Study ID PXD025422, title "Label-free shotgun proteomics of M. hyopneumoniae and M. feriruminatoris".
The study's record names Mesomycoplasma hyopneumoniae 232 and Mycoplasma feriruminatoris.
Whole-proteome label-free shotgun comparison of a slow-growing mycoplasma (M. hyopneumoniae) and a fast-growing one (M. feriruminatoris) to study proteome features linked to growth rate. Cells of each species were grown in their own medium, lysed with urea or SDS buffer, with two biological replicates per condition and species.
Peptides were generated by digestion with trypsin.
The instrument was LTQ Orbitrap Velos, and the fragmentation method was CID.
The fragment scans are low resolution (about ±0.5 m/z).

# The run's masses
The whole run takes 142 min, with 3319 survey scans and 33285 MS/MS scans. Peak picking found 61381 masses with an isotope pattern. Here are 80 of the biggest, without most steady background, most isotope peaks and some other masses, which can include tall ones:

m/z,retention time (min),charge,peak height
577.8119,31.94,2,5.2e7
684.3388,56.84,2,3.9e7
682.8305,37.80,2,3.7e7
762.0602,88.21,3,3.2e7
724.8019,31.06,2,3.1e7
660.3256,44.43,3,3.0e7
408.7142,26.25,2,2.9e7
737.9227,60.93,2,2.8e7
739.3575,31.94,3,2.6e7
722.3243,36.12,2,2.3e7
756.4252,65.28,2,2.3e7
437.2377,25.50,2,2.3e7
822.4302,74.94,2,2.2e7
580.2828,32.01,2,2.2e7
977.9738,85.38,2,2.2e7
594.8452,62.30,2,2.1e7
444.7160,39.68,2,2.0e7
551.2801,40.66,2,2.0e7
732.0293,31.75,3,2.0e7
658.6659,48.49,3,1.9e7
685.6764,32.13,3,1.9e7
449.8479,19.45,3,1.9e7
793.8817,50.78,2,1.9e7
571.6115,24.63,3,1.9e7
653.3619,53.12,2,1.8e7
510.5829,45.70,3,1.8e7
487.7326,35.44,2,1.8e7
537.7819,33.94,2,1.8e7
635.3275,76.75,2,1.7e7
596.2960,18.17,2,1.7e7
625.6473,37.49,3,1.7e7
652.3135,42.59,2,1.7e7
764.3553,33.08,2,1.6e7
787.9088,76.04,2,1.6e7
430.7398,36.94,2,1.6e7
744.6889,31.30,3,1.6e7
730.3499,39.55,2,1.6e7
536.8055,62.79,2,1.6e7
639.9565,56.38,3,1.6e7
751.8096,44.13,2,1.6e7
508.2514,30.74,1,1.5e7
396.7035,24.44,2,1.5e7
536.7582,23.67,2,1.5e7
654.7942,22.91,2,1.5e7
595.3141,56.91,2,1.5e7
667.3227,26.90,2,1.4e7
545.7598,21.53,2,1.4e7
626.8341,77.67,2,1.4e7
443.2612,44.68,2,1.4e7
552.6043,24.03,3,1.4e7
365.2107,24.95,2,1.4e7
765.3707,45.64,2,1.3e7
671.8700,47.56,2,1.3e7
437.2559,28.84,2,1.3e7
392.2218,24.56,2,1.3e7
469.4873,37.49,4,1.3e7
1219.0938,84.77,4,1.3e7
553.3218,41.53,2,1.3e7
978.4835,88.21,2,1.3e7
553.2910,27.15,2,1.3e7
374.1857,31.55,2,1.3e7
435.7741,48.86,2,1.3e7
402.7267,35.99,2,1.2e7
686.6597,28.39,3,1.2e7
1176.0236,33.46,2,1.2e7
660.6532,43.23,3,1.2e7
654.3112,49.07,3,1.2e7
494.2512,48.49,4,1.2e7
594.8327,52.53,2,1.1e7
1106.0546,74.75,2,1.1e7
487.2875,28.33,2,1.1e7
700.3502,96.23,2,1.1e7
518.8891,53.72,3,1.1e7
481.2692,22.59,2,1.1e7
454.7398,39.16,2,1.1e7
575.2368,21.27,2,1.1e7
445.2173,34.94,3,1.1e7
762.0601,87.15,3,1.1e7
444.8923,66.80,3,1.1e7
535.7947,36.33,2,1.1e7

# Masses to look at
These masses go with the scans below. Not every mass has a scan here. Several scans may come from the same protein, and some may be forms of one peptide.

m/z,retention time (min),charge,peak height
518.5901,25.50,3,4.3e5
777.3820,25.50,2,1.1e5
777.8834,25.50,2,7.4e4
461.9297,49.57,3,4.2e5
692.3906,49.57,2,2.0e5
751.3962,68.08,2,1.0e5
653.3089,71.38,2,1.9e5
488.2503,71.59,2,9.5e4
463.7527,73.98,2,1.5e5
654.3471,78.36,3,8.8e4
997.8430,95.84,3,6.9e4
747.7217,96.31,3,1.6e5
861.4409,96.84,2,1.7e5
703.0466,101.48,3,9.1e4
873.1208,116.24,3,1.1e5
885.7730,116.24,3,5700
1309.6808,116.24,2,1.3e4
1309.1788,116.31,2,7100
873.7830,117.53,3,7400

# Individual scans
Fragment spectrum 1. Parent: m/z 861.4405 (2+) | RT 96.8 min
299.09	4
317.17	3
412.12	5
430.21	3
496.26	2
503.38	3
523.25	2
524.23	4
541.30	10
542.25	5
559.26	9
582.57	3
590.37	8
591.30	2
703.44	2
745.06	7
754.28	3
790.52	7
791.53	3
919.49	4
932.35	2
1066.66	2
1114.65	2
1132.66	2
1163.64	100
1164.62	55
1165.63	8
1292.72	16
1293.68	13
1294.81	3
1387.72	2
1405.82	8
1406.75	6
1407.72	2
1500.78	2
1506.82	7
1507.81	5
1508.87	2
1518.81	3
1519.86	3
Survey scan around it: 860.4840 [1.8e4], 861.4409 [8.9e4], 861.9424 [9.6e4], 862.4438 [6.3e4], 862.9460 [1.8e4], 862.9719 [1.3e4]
Top hit: SQTLEPFESISWIGK (prob. 0.99)
From: ABC transporter ATP binding protein (mhp023, Q602C7, Mesomycoplasma hyopneumoniae)
Assigned peaks: 503.38 -> y4; 590.37 -> y5 +S; 703.44 -> y6 +I; 790.52 -> y7 +S; 919.49 -> y8 +E; 1066.66 -> y9 +F; 1163.64 -> y10 +P; 582.57 -> y10++; 1292.72 -> y11 +E; 1405.82 -> y12 +L; 1506.82 -> y13 +T; 430.21 -> b4; 559.26 -> b5 +E; 1132.66 -> b10; 1518.81 -> b13 +SWI; 745.06 -> y13-H2O++; 299.09 -> b3-H2O; 412.12 -> b4-H2O; 541.30 -> b5-H2O; 1114.65 -> b10-H2O; 1500.78 -> b13-H2O; 591.30 -> y5 isotope; 791.53 -> y7 isotope; 1164.62 -> y10 isotope; 1293.68 -> y11 isotope; 1406.75 -> y12 isotope; 1507.81 -> y13 isotope; 1519.86 -> b13 isotope

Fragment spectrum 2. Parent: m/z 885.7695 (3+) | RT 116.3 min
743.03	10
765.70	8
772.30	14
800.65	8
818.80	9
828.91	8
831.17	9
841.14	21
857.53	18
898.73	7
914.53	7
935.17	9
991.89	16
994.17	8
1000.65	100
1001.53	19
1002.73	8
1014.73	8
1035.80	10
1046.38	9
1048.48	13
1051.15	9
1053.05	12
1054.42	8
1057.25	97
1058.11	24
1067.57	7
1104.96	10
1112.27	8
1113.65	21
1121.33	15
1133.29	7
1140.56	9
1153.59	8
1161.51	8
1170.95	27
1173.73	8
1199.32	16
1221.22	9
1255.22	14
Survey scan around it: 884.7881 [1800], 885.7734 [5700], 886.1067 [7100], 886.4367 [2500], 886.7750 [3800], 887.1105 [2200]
Top hit: DSLNLIGDFLETNTNLANQNAVLK + a calcium ion in place of two protons (+37.947 Da) (site open) (prob. 0.40)
From: ABC transporter ATP binding protein (mhp023, Q602C7, Mesomycoplasma hyopneumoniae), if the peptide is right
Assigned peaks: 857.53 -> y8; 841.14 -> y15++; 914.53 -> y16++ +F; 1000.65 -> y18++ +GD; 1057.25 -> y19++ +I; 1170.95 -> y21++ +NL; 1255.22 -> b23++; 1067.57 -> y10-NH3; 1113.65 -> y20++ or b20++

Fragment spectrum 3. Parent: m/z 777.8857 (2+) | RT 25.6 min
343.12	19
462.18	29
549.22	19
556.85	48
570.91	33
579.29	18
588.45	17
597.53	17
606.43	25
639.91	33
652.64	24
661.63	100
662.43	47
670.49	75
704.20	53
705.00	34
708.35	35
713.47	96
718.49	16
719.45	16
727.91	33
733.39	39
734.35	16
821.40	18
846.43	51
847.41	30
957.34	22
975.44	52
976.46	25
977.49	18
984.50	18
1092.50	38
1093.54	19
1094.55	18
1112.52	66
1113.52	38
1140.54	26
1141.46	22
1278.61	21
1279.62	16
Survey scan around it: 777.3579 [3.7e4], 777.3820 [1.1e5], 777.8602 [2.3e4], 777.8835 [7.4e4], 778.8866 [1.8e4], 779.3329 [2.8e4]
Top hit: VDQVHEIRDGEEK isolated at M+1 (prob. 0.99)
From: ABC transporter ATP binding protein (mhp023, Q602C7, Mesomycoplasma hyopneumoniae)
Assigned peaks: 462.18 -> y4; 733.39 -> y6 +RD; 846.43 -> y7 +I; 975.44 -> y8 +E; 1112.52 -> y9 +H; 556.85 -> y9++; 606.43 -> y10++ +V; 670.49 -> y11++ +Q; 727.91 -> y12++ +D; 343.12 -> b3 +VDQ; 579.29 -> b5 +VH; 708.35 -> b6 +E; 821.40 -> b7 +I; 1092.50 -> b9 +RD; 1278.61 -> b11 +GE; 639.91 -> b11++; 597.53 -> y10-H2O++; 734.35 -> y6 isotope; 847.41 -> y7 isotope; 976.46 -> y8 isotope; 1093.54 -> b9 isotope; 1113.52 -> y9 isotope; 1279.62 -> b11 isotope

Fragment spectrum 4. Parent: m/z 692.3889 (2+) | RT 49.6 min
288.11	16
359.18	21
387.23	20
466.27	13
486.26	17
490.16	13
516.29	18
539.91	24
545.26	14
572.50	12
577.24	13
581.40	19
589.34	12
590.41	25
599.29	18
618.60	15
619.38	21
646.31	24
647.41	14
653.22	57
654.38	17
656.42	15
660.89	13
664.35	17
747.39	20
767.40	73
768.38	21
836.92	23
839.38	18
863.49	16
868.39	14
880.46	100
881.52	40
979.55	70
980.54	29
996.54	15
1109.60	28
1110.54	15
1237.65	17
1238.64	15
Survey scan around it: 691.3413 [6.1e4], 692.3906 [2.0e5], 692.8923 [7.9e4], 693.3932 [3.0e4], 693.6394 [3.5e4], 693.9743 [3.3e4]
Top hit: FGTVVLNHQIQK (prob. 0.99)
From: ABC transporter ATP binding protein (mhp023, Q602C7, Mesomycoplasma hyopneumoniae)
Assigned peaks: 516.29 -> y4; 653.22 -> y5 +H; 767.40 -> y6 +N; 880.46 -> y7 +L; 979.55 -> y8 +V; 539.91 -> y9++ +V; 590.41 -> y10++ +T; 868.39 -> b8; 996.54 -> b9 +Q; 1109.60 -> b10 +I; 1237.65 -> b11 +Q; 863.49 -> y7-NH3; 288.11 -> b3-H2O; 387.23 -> b4-H2O; 486.26 -> b5-H2O; 599.29 -> b6-H2O; 589.34 -> a6; 654.38 -> y5 isotope; 768.38 -> y6 isotope; 881.52 -> y7 isotope; 980.54 -> y8 isotope; 1110.54 -> b10 isotope; 1238.64 -> b11 isotope

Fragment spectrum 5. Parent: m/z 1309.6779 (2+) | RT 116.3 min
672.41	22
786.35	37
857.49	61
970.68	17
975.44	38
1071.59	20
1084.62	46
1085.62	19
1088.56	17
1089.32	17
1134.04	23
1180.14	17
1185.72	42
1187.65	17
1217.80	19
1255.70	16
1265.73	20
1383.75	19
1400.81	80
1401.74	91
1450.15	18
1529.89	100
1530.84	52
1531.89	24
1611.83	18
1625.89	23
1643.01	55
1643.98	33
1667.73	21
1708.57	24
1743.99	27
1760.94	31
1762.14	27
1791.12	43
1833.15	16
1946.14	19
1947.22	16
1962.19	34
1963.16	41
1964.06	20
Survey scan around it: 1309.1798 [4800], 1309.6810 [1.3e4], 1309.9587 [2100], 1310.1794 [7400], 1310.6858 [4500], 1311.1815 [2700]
Top hit: DSLNLIGDFLETN[+0.9840]TNLANQNAVLK (prob. 0.60); alternatively DSLNLIGDFLETNTNLANQNAVLK isolated at M+1 (prob. 0.25)
Deamidation and a 13C precursor both add about 1 Da.
From: ABC transporter ATP binding protein (mhp023, Q602C7, Mesomycoplasma hyopneumoniae)
Assigned peaks, taking the likeliest candidate: 672.41 -> y6; 786.35 -> y7 +N; 857.49 -> y8 +A; 970.68 -> y9 +L; 1084.62 -> y10 +N; 1185.72 -> y11 +T; 1401.74 -> y13 +TN[+0.9840]; 1530.84 -> y14 +E; 1791.12 -> y16 +FL; 975.44 -> b9; 1088.56 -> b10 +L; 1217.80 -> b11 +E; 1833.15 -> b17; 1383.75 -> y13-H2O; 1625.89 -> y15-H2O; 1071.59 -> b10-NH3; 1743.99 -> b16-H2O; 1085.62 -> y10 isotope; 1531.89 -> y14 isotope

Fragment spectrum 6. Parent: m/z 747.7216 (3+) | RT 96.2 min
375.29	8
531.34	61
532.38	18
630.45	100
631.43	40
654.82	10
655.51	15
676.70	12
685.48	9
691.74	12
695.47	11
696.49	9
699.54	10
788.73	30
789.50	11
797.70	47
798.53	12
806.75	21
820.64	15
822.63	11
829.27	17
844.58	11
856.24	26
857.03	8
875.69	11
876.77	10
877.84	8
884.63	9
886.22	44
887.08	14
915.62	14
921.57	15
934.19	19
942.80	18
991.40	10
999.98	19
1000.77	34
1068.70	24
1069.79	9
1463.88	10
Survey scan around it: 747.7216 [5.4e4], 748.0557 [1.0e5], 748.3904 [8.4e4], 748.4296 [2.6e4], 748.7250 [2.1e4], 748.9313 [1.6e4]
Top hit: ELDLNQFSHIEATIVGVNNK (prob. 0.99)
From: ABC transporter ATP binding protein (mhp023, Q602C7, Mesomycoplasma hyopneumoniae)
Assigned peaks: 375.29 -> y3 +NNK; 531.34 -> y5 +GV; 630.45 -> y6 +V; 844.58 -> y8 +TI; 915.62 -> y9 +A; 691.74 -> y13++; 829.27 -> y15++ +QF; 886.22 -> y16++ +N; 942.80 -> y17++ +L; 999.98 -> y18++ +D; 699.54 -> b12++; 806.75 -> b14++ +TI; 856.24 -> b15++ +V; 884.63 -> b16++ +G; 934.19 -> b17++ +V; 695.47 -> b6-H2O; 654.82 -> b11-H2O++; 797.70 -> b14-H2O++; 875.69 -> b16-H2O++; 685.48 -> a6; 991.40 -> b18++ or y18-H2O++; 532.38 -> y5 isotope; 631.43 -> y6 isotope

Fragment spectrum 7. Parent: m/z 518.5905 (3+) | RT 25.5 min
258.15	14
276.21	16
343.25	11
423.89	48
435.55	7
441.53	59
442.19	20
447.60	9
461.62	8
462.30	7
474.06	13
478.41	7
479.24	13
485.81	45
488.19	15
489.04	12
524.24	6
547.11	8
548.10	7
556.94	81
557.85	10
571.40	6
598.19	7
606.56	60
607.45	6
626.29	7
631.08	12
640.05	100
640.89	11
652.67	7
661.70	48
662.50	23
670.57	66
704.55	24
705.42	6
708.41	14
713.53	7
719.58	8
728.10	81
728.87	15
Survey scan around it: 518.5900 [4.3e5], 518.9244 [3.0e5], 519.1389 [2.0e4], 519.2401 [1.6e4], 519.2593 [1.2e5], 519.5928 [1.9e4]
Top hit: VDQVHEIRDGEEK (prob. 0.99)
From: ABC transporter ATP binding protein (mhp023, Q602C7, Mesomycoplasma hyopneumoniae)
Assigned peaks: 276.21 -> y2 +EK; 462.30 -> y4 +GE; 423.89 -> y7++ +IRD; 488.19 -> y8++ +E; 556.94 -> y9++ +H; 606.56 -> y10++ +V; 670.57 -> y11++ +Q; 447.60 -> y11+++; 728.10 -> y12++ +D; 485.81 -> y12+++; 343.25 -> b3 +VDQ; 442.19 -> b4 +V; 708.41 -> b6 +HE; 547.11 -> b9++ +IRD; 640.05 -> b11++ +GE; 704.55 -> b12++ +E; 258.15 -> y2-H2O; 631.08 -> b11-H2O++

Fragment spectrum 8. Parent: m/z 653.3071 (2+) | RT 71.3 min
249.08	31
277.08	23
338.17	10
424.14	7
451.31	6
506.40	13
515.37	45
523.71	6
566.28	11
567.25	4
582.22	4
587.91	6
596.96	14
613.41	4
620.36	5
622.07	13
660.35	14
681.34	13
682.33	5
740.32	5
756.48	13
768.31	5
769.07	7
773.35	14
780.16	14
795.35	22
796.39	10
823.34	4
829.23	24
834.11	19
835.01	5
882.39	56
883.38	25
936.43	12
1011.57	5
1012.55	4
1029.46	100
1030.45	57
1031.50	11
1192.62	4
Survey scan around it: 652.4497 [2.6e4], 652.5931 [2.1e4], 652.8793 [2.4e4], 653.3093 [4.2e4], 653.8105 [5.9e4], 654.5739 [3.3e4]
Top hit: LYFSNDDLYR (prob. 0.99)
From: ABC transporter ATP binding protein (mhp023, Q602C7, Mesomycoplasma hyopneumoniae)
Assigned peaks: 338.17 -> y2 +YR; 451.31 -> y3 +L; 566.28 -> y4 +D; 681.34 -> y5 +D; 795.35 -> y6 +N; 882.39 -> y7 +S; 1029.46 -> y8 +F; 515.37 -> y8++; 1192.62 -> y9 +Y; 596.96 -> y9++; 277.08 -> b2 +LY; 424.14 -> b3 +F; 740.32 -> b6 +SND; 1011.57 -> y8-H2O; 506.40 -> y8-H2O++; 587.91 -> y9-H2O++; 249.08 -> a2; 567.25 -> y4 isotope; 682.33 -> y5 isotope; 796.39 -> y6 isotope; 883.38 -> y7 isotope; 1030.45 -> y8 isotope

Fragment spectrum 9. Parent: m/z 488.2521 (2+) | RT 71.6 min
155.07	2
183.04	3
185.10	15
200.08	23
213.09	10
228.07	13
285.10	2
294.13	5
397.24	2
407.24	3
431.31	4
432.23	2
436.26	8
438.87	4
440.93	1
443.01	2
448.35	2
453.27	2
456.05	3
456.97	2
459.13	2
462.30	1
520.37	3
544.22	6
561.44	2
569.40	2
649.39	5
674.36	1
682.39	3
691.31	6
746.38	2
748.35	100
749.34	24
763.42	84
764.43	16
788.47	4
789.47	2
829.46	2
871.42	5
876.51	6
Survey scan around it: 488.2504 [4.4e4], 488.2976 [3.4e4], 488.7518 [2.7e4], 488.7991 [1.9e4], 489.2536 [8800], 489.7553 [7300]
Top hit: NIGFFYSK (prob. 0.95)
From: ABC transporter ATP binding protein (mhp023, Q602C7, Mesomycoplasma hyopneumoniae)
Assigned peaks: 544.22 -> y4; 691.31 -> y5 +F; 748.35 -> y6 +G; 431.31 -> y7++ +I; 228.07 -> b2 +NI; 561.44 -> b5-H2O; 200.08 -> a2; 749.34 -> y6 isotope

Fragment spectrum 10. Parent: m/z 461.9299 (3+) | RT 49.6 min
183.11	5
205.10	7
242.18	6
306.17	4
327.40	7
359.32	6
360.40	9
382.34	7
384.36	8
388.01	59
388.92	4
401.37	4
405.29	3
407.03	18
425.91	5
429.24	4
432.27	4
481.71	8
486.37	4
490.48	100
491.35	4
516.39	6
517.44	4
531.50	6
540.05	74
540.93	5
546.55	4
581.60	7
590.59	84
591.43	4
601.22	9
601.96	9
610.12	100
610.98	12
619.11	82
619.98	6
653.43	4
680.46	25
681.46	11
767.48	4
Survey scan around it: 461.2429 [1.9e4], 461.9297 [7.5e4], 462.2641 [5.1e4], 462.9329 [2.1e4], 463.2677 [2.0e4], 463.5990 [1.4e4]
Same neutral mass as scan 4, at another charge and at about the same time. Shared peaks include scan 4's y4, y5, y6, y9++ and y10++.
Top hit: FGTVVLNHQIQK (prob. 0.99)
From: ABC transporter ATP binding protein (mhp023, Q602C7, Mesomycoplasma hyopneumoniae)
Assigned peaks: 388.01 -> y3 +IQK; 516.39 -> y4 +Q; 653.43 -> y5 +H; 767.48 -> y6 +N; 384.36 -> y6++; 490.48 -> y8++ +VL; 540.05 -> y9++ +V; 360.40 -> y9+++; 590.59 -> y10++ +T; 619.11 -> y11++ +G; 205.10 -> b2 +FG; 306.17 -> b3 +T; 405.29 -> b4 +V; 407.03 -> y11-H2O+++; 486.37 -> b5-H2O; 388.92 -> y3 isotope

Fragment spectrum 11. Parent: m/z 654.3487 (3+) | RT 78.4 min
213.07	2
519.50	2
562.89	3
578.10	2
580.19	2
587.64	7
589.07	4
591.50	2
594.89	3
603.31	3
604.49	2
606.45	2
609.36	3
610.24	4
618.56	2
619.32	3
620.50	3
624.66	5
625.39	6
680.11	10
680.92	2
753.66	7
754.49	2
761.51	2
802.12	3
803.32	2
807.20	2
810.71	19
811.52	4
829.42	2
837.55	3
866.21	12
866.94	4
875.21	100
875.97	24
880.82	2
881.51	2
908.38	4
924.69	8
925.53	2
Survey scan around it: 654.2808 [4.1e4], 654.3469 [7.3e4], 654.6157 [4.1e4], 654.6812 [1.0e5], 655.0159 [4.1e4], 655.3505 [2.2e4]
Top hit: LVENFAYSYLHHNLIK (prob. 0.99)
From: ABC transporter ATP binding protein (mhp023, Q602C7, Mesomycoplasma hyopneumoniae)
Assigned peaks: 624.66 -> y5; 562.89 -> y9++; 680.11 -> y11++ +AY; 753.66 -> y12++ +F; 810.71 -> y13++ +N; 875.21 -> y14++ +E; 603.31 -> b5; 837.55 -> b7 +AY; 908.38 -> b15++; 866.21 -> y14-H2O++

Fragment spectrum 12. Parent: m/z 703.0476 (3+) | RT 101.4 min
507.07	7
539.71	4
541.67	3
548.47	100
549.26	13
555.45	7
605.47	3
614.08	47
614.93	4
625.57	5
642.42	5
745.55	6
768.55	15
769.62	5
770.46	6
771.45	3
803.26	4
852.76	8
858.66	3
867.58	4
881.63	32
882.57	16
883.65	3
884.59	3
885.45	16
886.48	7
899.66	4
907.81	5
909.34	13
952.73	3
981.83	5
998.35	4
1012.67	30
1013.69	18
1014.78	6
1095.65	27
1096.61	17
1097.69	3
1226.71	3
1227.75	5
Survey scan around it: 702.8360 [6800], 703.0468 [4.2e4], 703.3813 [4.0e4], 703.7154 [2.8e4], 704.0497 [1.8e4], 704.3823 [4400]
Top hit: KLAIDNLIMPIDQSNFFK (prob. 0.99)
From: ABC transporter ATP binding protein (mhp023, Q602C7, Mesomycoplasma hyopneumoniae)
Assigned peaks: 642.42 -> y5; 770.46 -> y6 +Q; 885.45 -> y7 +D; 1095.65 -> y9 +PI; 548.47 -> y9++; 1226.71 -> y10 +M; 614.08 -> y10++; 768.55 -> b7; 881.63 -> b8 +I; 1012.67 -> b9 +M; 507.07 -> b9++; 769.62 -> b7 isotope; 771.45 -> y6 isotope; 882.57 -> b8 isotope; 886.48 -> y7 isotope; 1013.69 -> b9 isotope; 1096.61 -> y9 isotope

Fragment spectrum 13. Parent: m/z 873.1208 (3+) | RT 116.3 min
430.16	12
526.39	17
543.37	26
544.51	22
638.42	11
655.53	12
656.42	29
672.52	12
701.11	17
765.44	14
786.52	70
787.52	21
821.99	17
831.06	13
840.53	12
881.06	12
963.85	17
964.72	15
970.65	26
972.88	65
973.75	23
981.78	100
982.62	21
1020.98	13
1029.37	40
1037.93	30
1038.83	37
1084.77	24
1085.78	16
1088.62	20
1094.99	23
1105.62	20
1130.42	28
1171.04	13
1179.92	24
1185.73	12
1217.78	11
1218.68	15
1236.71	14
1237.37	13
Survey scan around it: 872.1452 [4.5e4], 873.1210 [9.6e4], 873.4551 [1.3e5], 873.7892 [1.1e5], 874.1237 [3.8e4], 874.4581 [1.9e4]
Top hit: DSLNLIGDFLETNTNLANQNAVLK (prob. 0.99)
From: ABC transporter ATP binding protein (mhp023, Q602C7, Mesomycoplasma hyopneumoniae)
Assigned peaks: 672.52 -> y6; 786.52 -> y7 +N; 970.65 -> y9 +LA; 1084.77 -> y10 +N; 1185.73 -> y11 +T; 701.11 -> y13++ +TN; 765.44 -> y14++ +E; 821.99 -> y15++ +L; 981.78 -> y18++ +GDF; 543.37 -> b5; 656.42 -> b6 +I; 1088.62 -> b10; 1217.78 -> b11 +E; 881.06 -> b16++; 1130.42 -> b21++; 1179.92 -> b22++ +V; 840.53 -> y8-NH3; 638.42 -> b6-H2O; 526.39 -> y5-H2O or b5-NH3; 1037.93 -> b19++ or y19++; 1094.99 -> y20++ or b20++; 787.52 -> y7 isotope; 1085.78 -> y10 isotope

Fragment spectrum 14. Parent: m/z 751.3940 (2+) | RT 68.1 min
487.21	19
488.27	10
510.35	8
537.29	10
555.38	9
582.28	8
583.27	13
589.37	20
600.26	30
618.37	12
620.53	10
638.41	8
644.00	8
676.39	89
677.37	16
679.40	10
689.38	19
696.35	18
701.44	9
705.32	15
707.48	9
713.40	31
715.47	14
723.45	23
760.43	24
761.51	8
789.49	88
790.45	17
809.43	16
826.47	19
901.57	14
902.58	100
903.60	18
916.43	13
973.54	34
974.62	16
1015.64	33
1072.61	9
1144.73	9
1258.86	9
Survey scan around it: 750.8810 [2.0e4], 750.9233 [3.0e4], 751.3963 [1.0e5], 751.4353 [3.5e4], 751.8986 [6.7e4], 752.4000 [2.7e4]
Top hit: NENEIIISTDVVR (prob. 0.99)
From: ABC transporter ATP binding protein (mhp023, Q602C7, Mesomycoplasma hyopneumoniae)
Assigned peaks: 488.27 -> y4; 589.37 -> y5 +T; 676.39 -> y6 +S; 789.49 -> y7 +I; 902.58 -> y8 +I; 1015.64 -> y9 +I; 1144.73 -> y10 +E; 1258.86 -> y11 +N; 487.21 -> b4; 600.26 -> b5 +I; 713.40 -> b6 +I; 826.47 -> b7 +I; 582.28 -> b5-H2O; 583.27 -> b5-NH3; 696.35 -> b6-NH3; 809.43 -> b7-NH3; 677.37 -> y6 isotope; 790.45 -> y7 isotope; 903.60 -> y8 isotope

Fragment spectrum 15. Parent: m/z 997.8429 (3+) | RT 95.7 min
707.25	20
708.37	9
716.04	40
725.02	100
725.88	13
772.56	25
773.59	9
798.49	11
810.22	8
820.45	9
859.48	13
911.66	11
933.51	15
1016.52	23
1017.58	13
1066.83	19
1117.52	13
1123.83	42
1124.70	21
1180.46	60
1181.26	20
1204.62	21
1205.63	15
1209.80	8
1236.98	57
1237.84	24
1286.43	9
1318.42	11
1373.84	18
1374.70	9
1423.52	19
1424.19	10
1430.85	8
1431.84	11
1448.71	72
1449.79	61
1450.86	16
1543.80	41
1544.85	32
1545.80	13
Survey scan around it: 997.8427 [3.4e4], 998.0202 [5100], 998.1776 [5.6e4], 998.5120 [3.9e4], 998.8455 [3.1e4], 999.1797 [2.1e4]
Top hit: SMDSVIINRPFIGIPFSEEDQQEIVK (prob. 0.99)
From: ABC transporter ATP binding protein (mhp023, Q602C7, Mesomycoplasma hyopneumoniae)
Assigned peaks: 859.48 -> y7; 1117.52 -> y9 +EE; 1204.62 -> y10 +S; 1448.71 -> y12 +PF; 725.02 -> y12++; 810.22 -> y14++ +GI; 1123.83 -> y19++; 1180.46 -> y20++ +I; 1236.98 -> y21++ +I; 1286.43 -> y22++ +V; 1016.52 -> b9; 1430.85 -> b13; 716.04 -> b13++; 1543.80 -> b14 +I; 1423.52 -> b25++; 772.56 -> b14++ or y13-H2O++; 1066.83 -> y18++ or b19++; 1373.84 -> b24++ or b12; 1017.58 -> b9 isotope; 1205.63 -> y10 isotope; 1449.79 -> y12 isotope; 1544.85 -> b14 isotope

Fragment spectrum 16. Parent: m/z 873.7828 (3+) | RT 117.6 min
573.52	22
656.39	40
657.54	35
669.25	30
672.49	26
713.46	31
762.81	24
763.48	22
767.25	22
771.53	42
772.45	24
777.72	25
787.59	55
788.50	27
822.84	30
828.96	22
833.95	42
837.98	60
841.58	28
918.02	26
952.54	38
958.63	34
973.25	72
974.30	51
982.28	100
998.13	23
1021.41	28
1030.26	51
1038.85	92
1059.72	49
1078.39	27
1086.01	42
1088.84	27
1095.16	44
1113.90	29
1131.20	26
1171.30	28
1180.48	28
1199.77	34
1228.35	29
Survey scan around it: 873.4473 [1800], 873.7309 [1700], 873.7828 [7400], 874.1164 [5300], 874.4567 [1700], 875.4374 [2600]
Top hit: DSLNLIGDFLETNTNLAN[+0.9840]QNAVLK isolated at M+1 (prob. 0.35); alternatively DSLNLIGDFLETNTN[+0.9840]LAN[+0.9840]QNAVLK (prob. 0.25); alternatively DSLNLIGDFLETN[+0.9840]TNLAN[+0.9840]QNAVLK (prob. 0.10)
From: ABC transporter ATP binding protein (mhp023, Q602C7, Mesomycoplasma hyopneumoniae), if the peptide is right
Assigned peaks, taking the likeliest candidate: 672.49 -> y6; 787.59 -> y7 +N[+0.9840]; 822.84 -> y15++; 982.28 -> y18++ +GDF; 1038.85 -> y19++ +I; 656.39 -> b6; 713.46 -> b7 +G; 1088.84 -> b10 +DFL; 1180.48 -> b22++; 841.58 -> y8-NH3; 1171.30 -> b22-H2O++; 1095.16 -> y20++ or b20++; 788.50 -> y7 isotope

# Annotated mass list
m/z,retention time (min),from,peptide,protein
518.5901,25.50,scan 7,VDQVHEIRDGEEK,mhp023
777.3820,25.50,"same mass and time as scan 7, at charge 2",VDQVHEIRDGEEK,mhp023
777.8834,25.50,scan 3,VDQVHEIRDGEEK isolated at M+1,mhp023
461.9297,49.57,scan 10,FGTVVLNHQIQK,mhp023
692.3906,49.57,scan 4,FGTVVLNHQIQK,mhp023
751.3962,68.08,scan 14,NENEIIISTDVVR,mhp023
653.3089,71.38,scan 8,LYFSNDDLYR,mhp023
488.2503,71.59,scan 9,NIGFFYSK,mhp023
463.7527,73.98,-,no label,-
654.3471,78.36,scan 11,LVENFAYSYLHHNLIK,mhp023
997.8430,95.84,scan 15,SMDSVIINRPFIGIPFSEEDQQEIVK,mhp023
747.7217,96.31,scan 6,ELDLNQFSHIEATIVGVNNK,mhp023
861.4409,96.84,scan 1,SQTLEPFESISWIGK,mhp023
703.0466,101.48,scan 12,KLAIDNLIMPIDQSNFFK,mhp023
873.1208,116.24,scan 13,DSLNLIGDFLETNTNLANQNAVLK,mhp023
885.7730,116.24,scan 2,DSLNLIGDFLETNTNLANQNAVLK with a calcium ion in place of two protons (+37.947 Da) (unlocalised) (only a guess),"mhp023, if the peptide is right"
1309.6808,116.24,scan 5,DSLNLIGDFLETN[+0.9840]TNLANQNAVLK (uncertain),mhp023
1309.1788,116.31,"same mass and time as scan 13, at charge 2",DSLNLIGDFLETNTNLANQNAVLK,mhp023
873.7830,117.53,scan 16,DSLNLIGDFLETNTNLAN[+0.9840]QNAVLK isolated at M+1 (only a guess),"mhp023, if the peptide is right"

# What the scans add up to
- Scans 1, 3, 4, 5, 6, 7, 8, 9, 10, 11, 12, 13, 14 and 15: 11 peptides of ABC transporter ATP binding protein (mhp023, Q602C7, Mesomycoplasma hyopneumoniae). These scans cover residues 295-320, 338-363, 378-390, 418-453, 463-477, 484-496, 538-561, 580-591 and 603-612 of its 775 residues. Scans 2 and 16 may belong here too.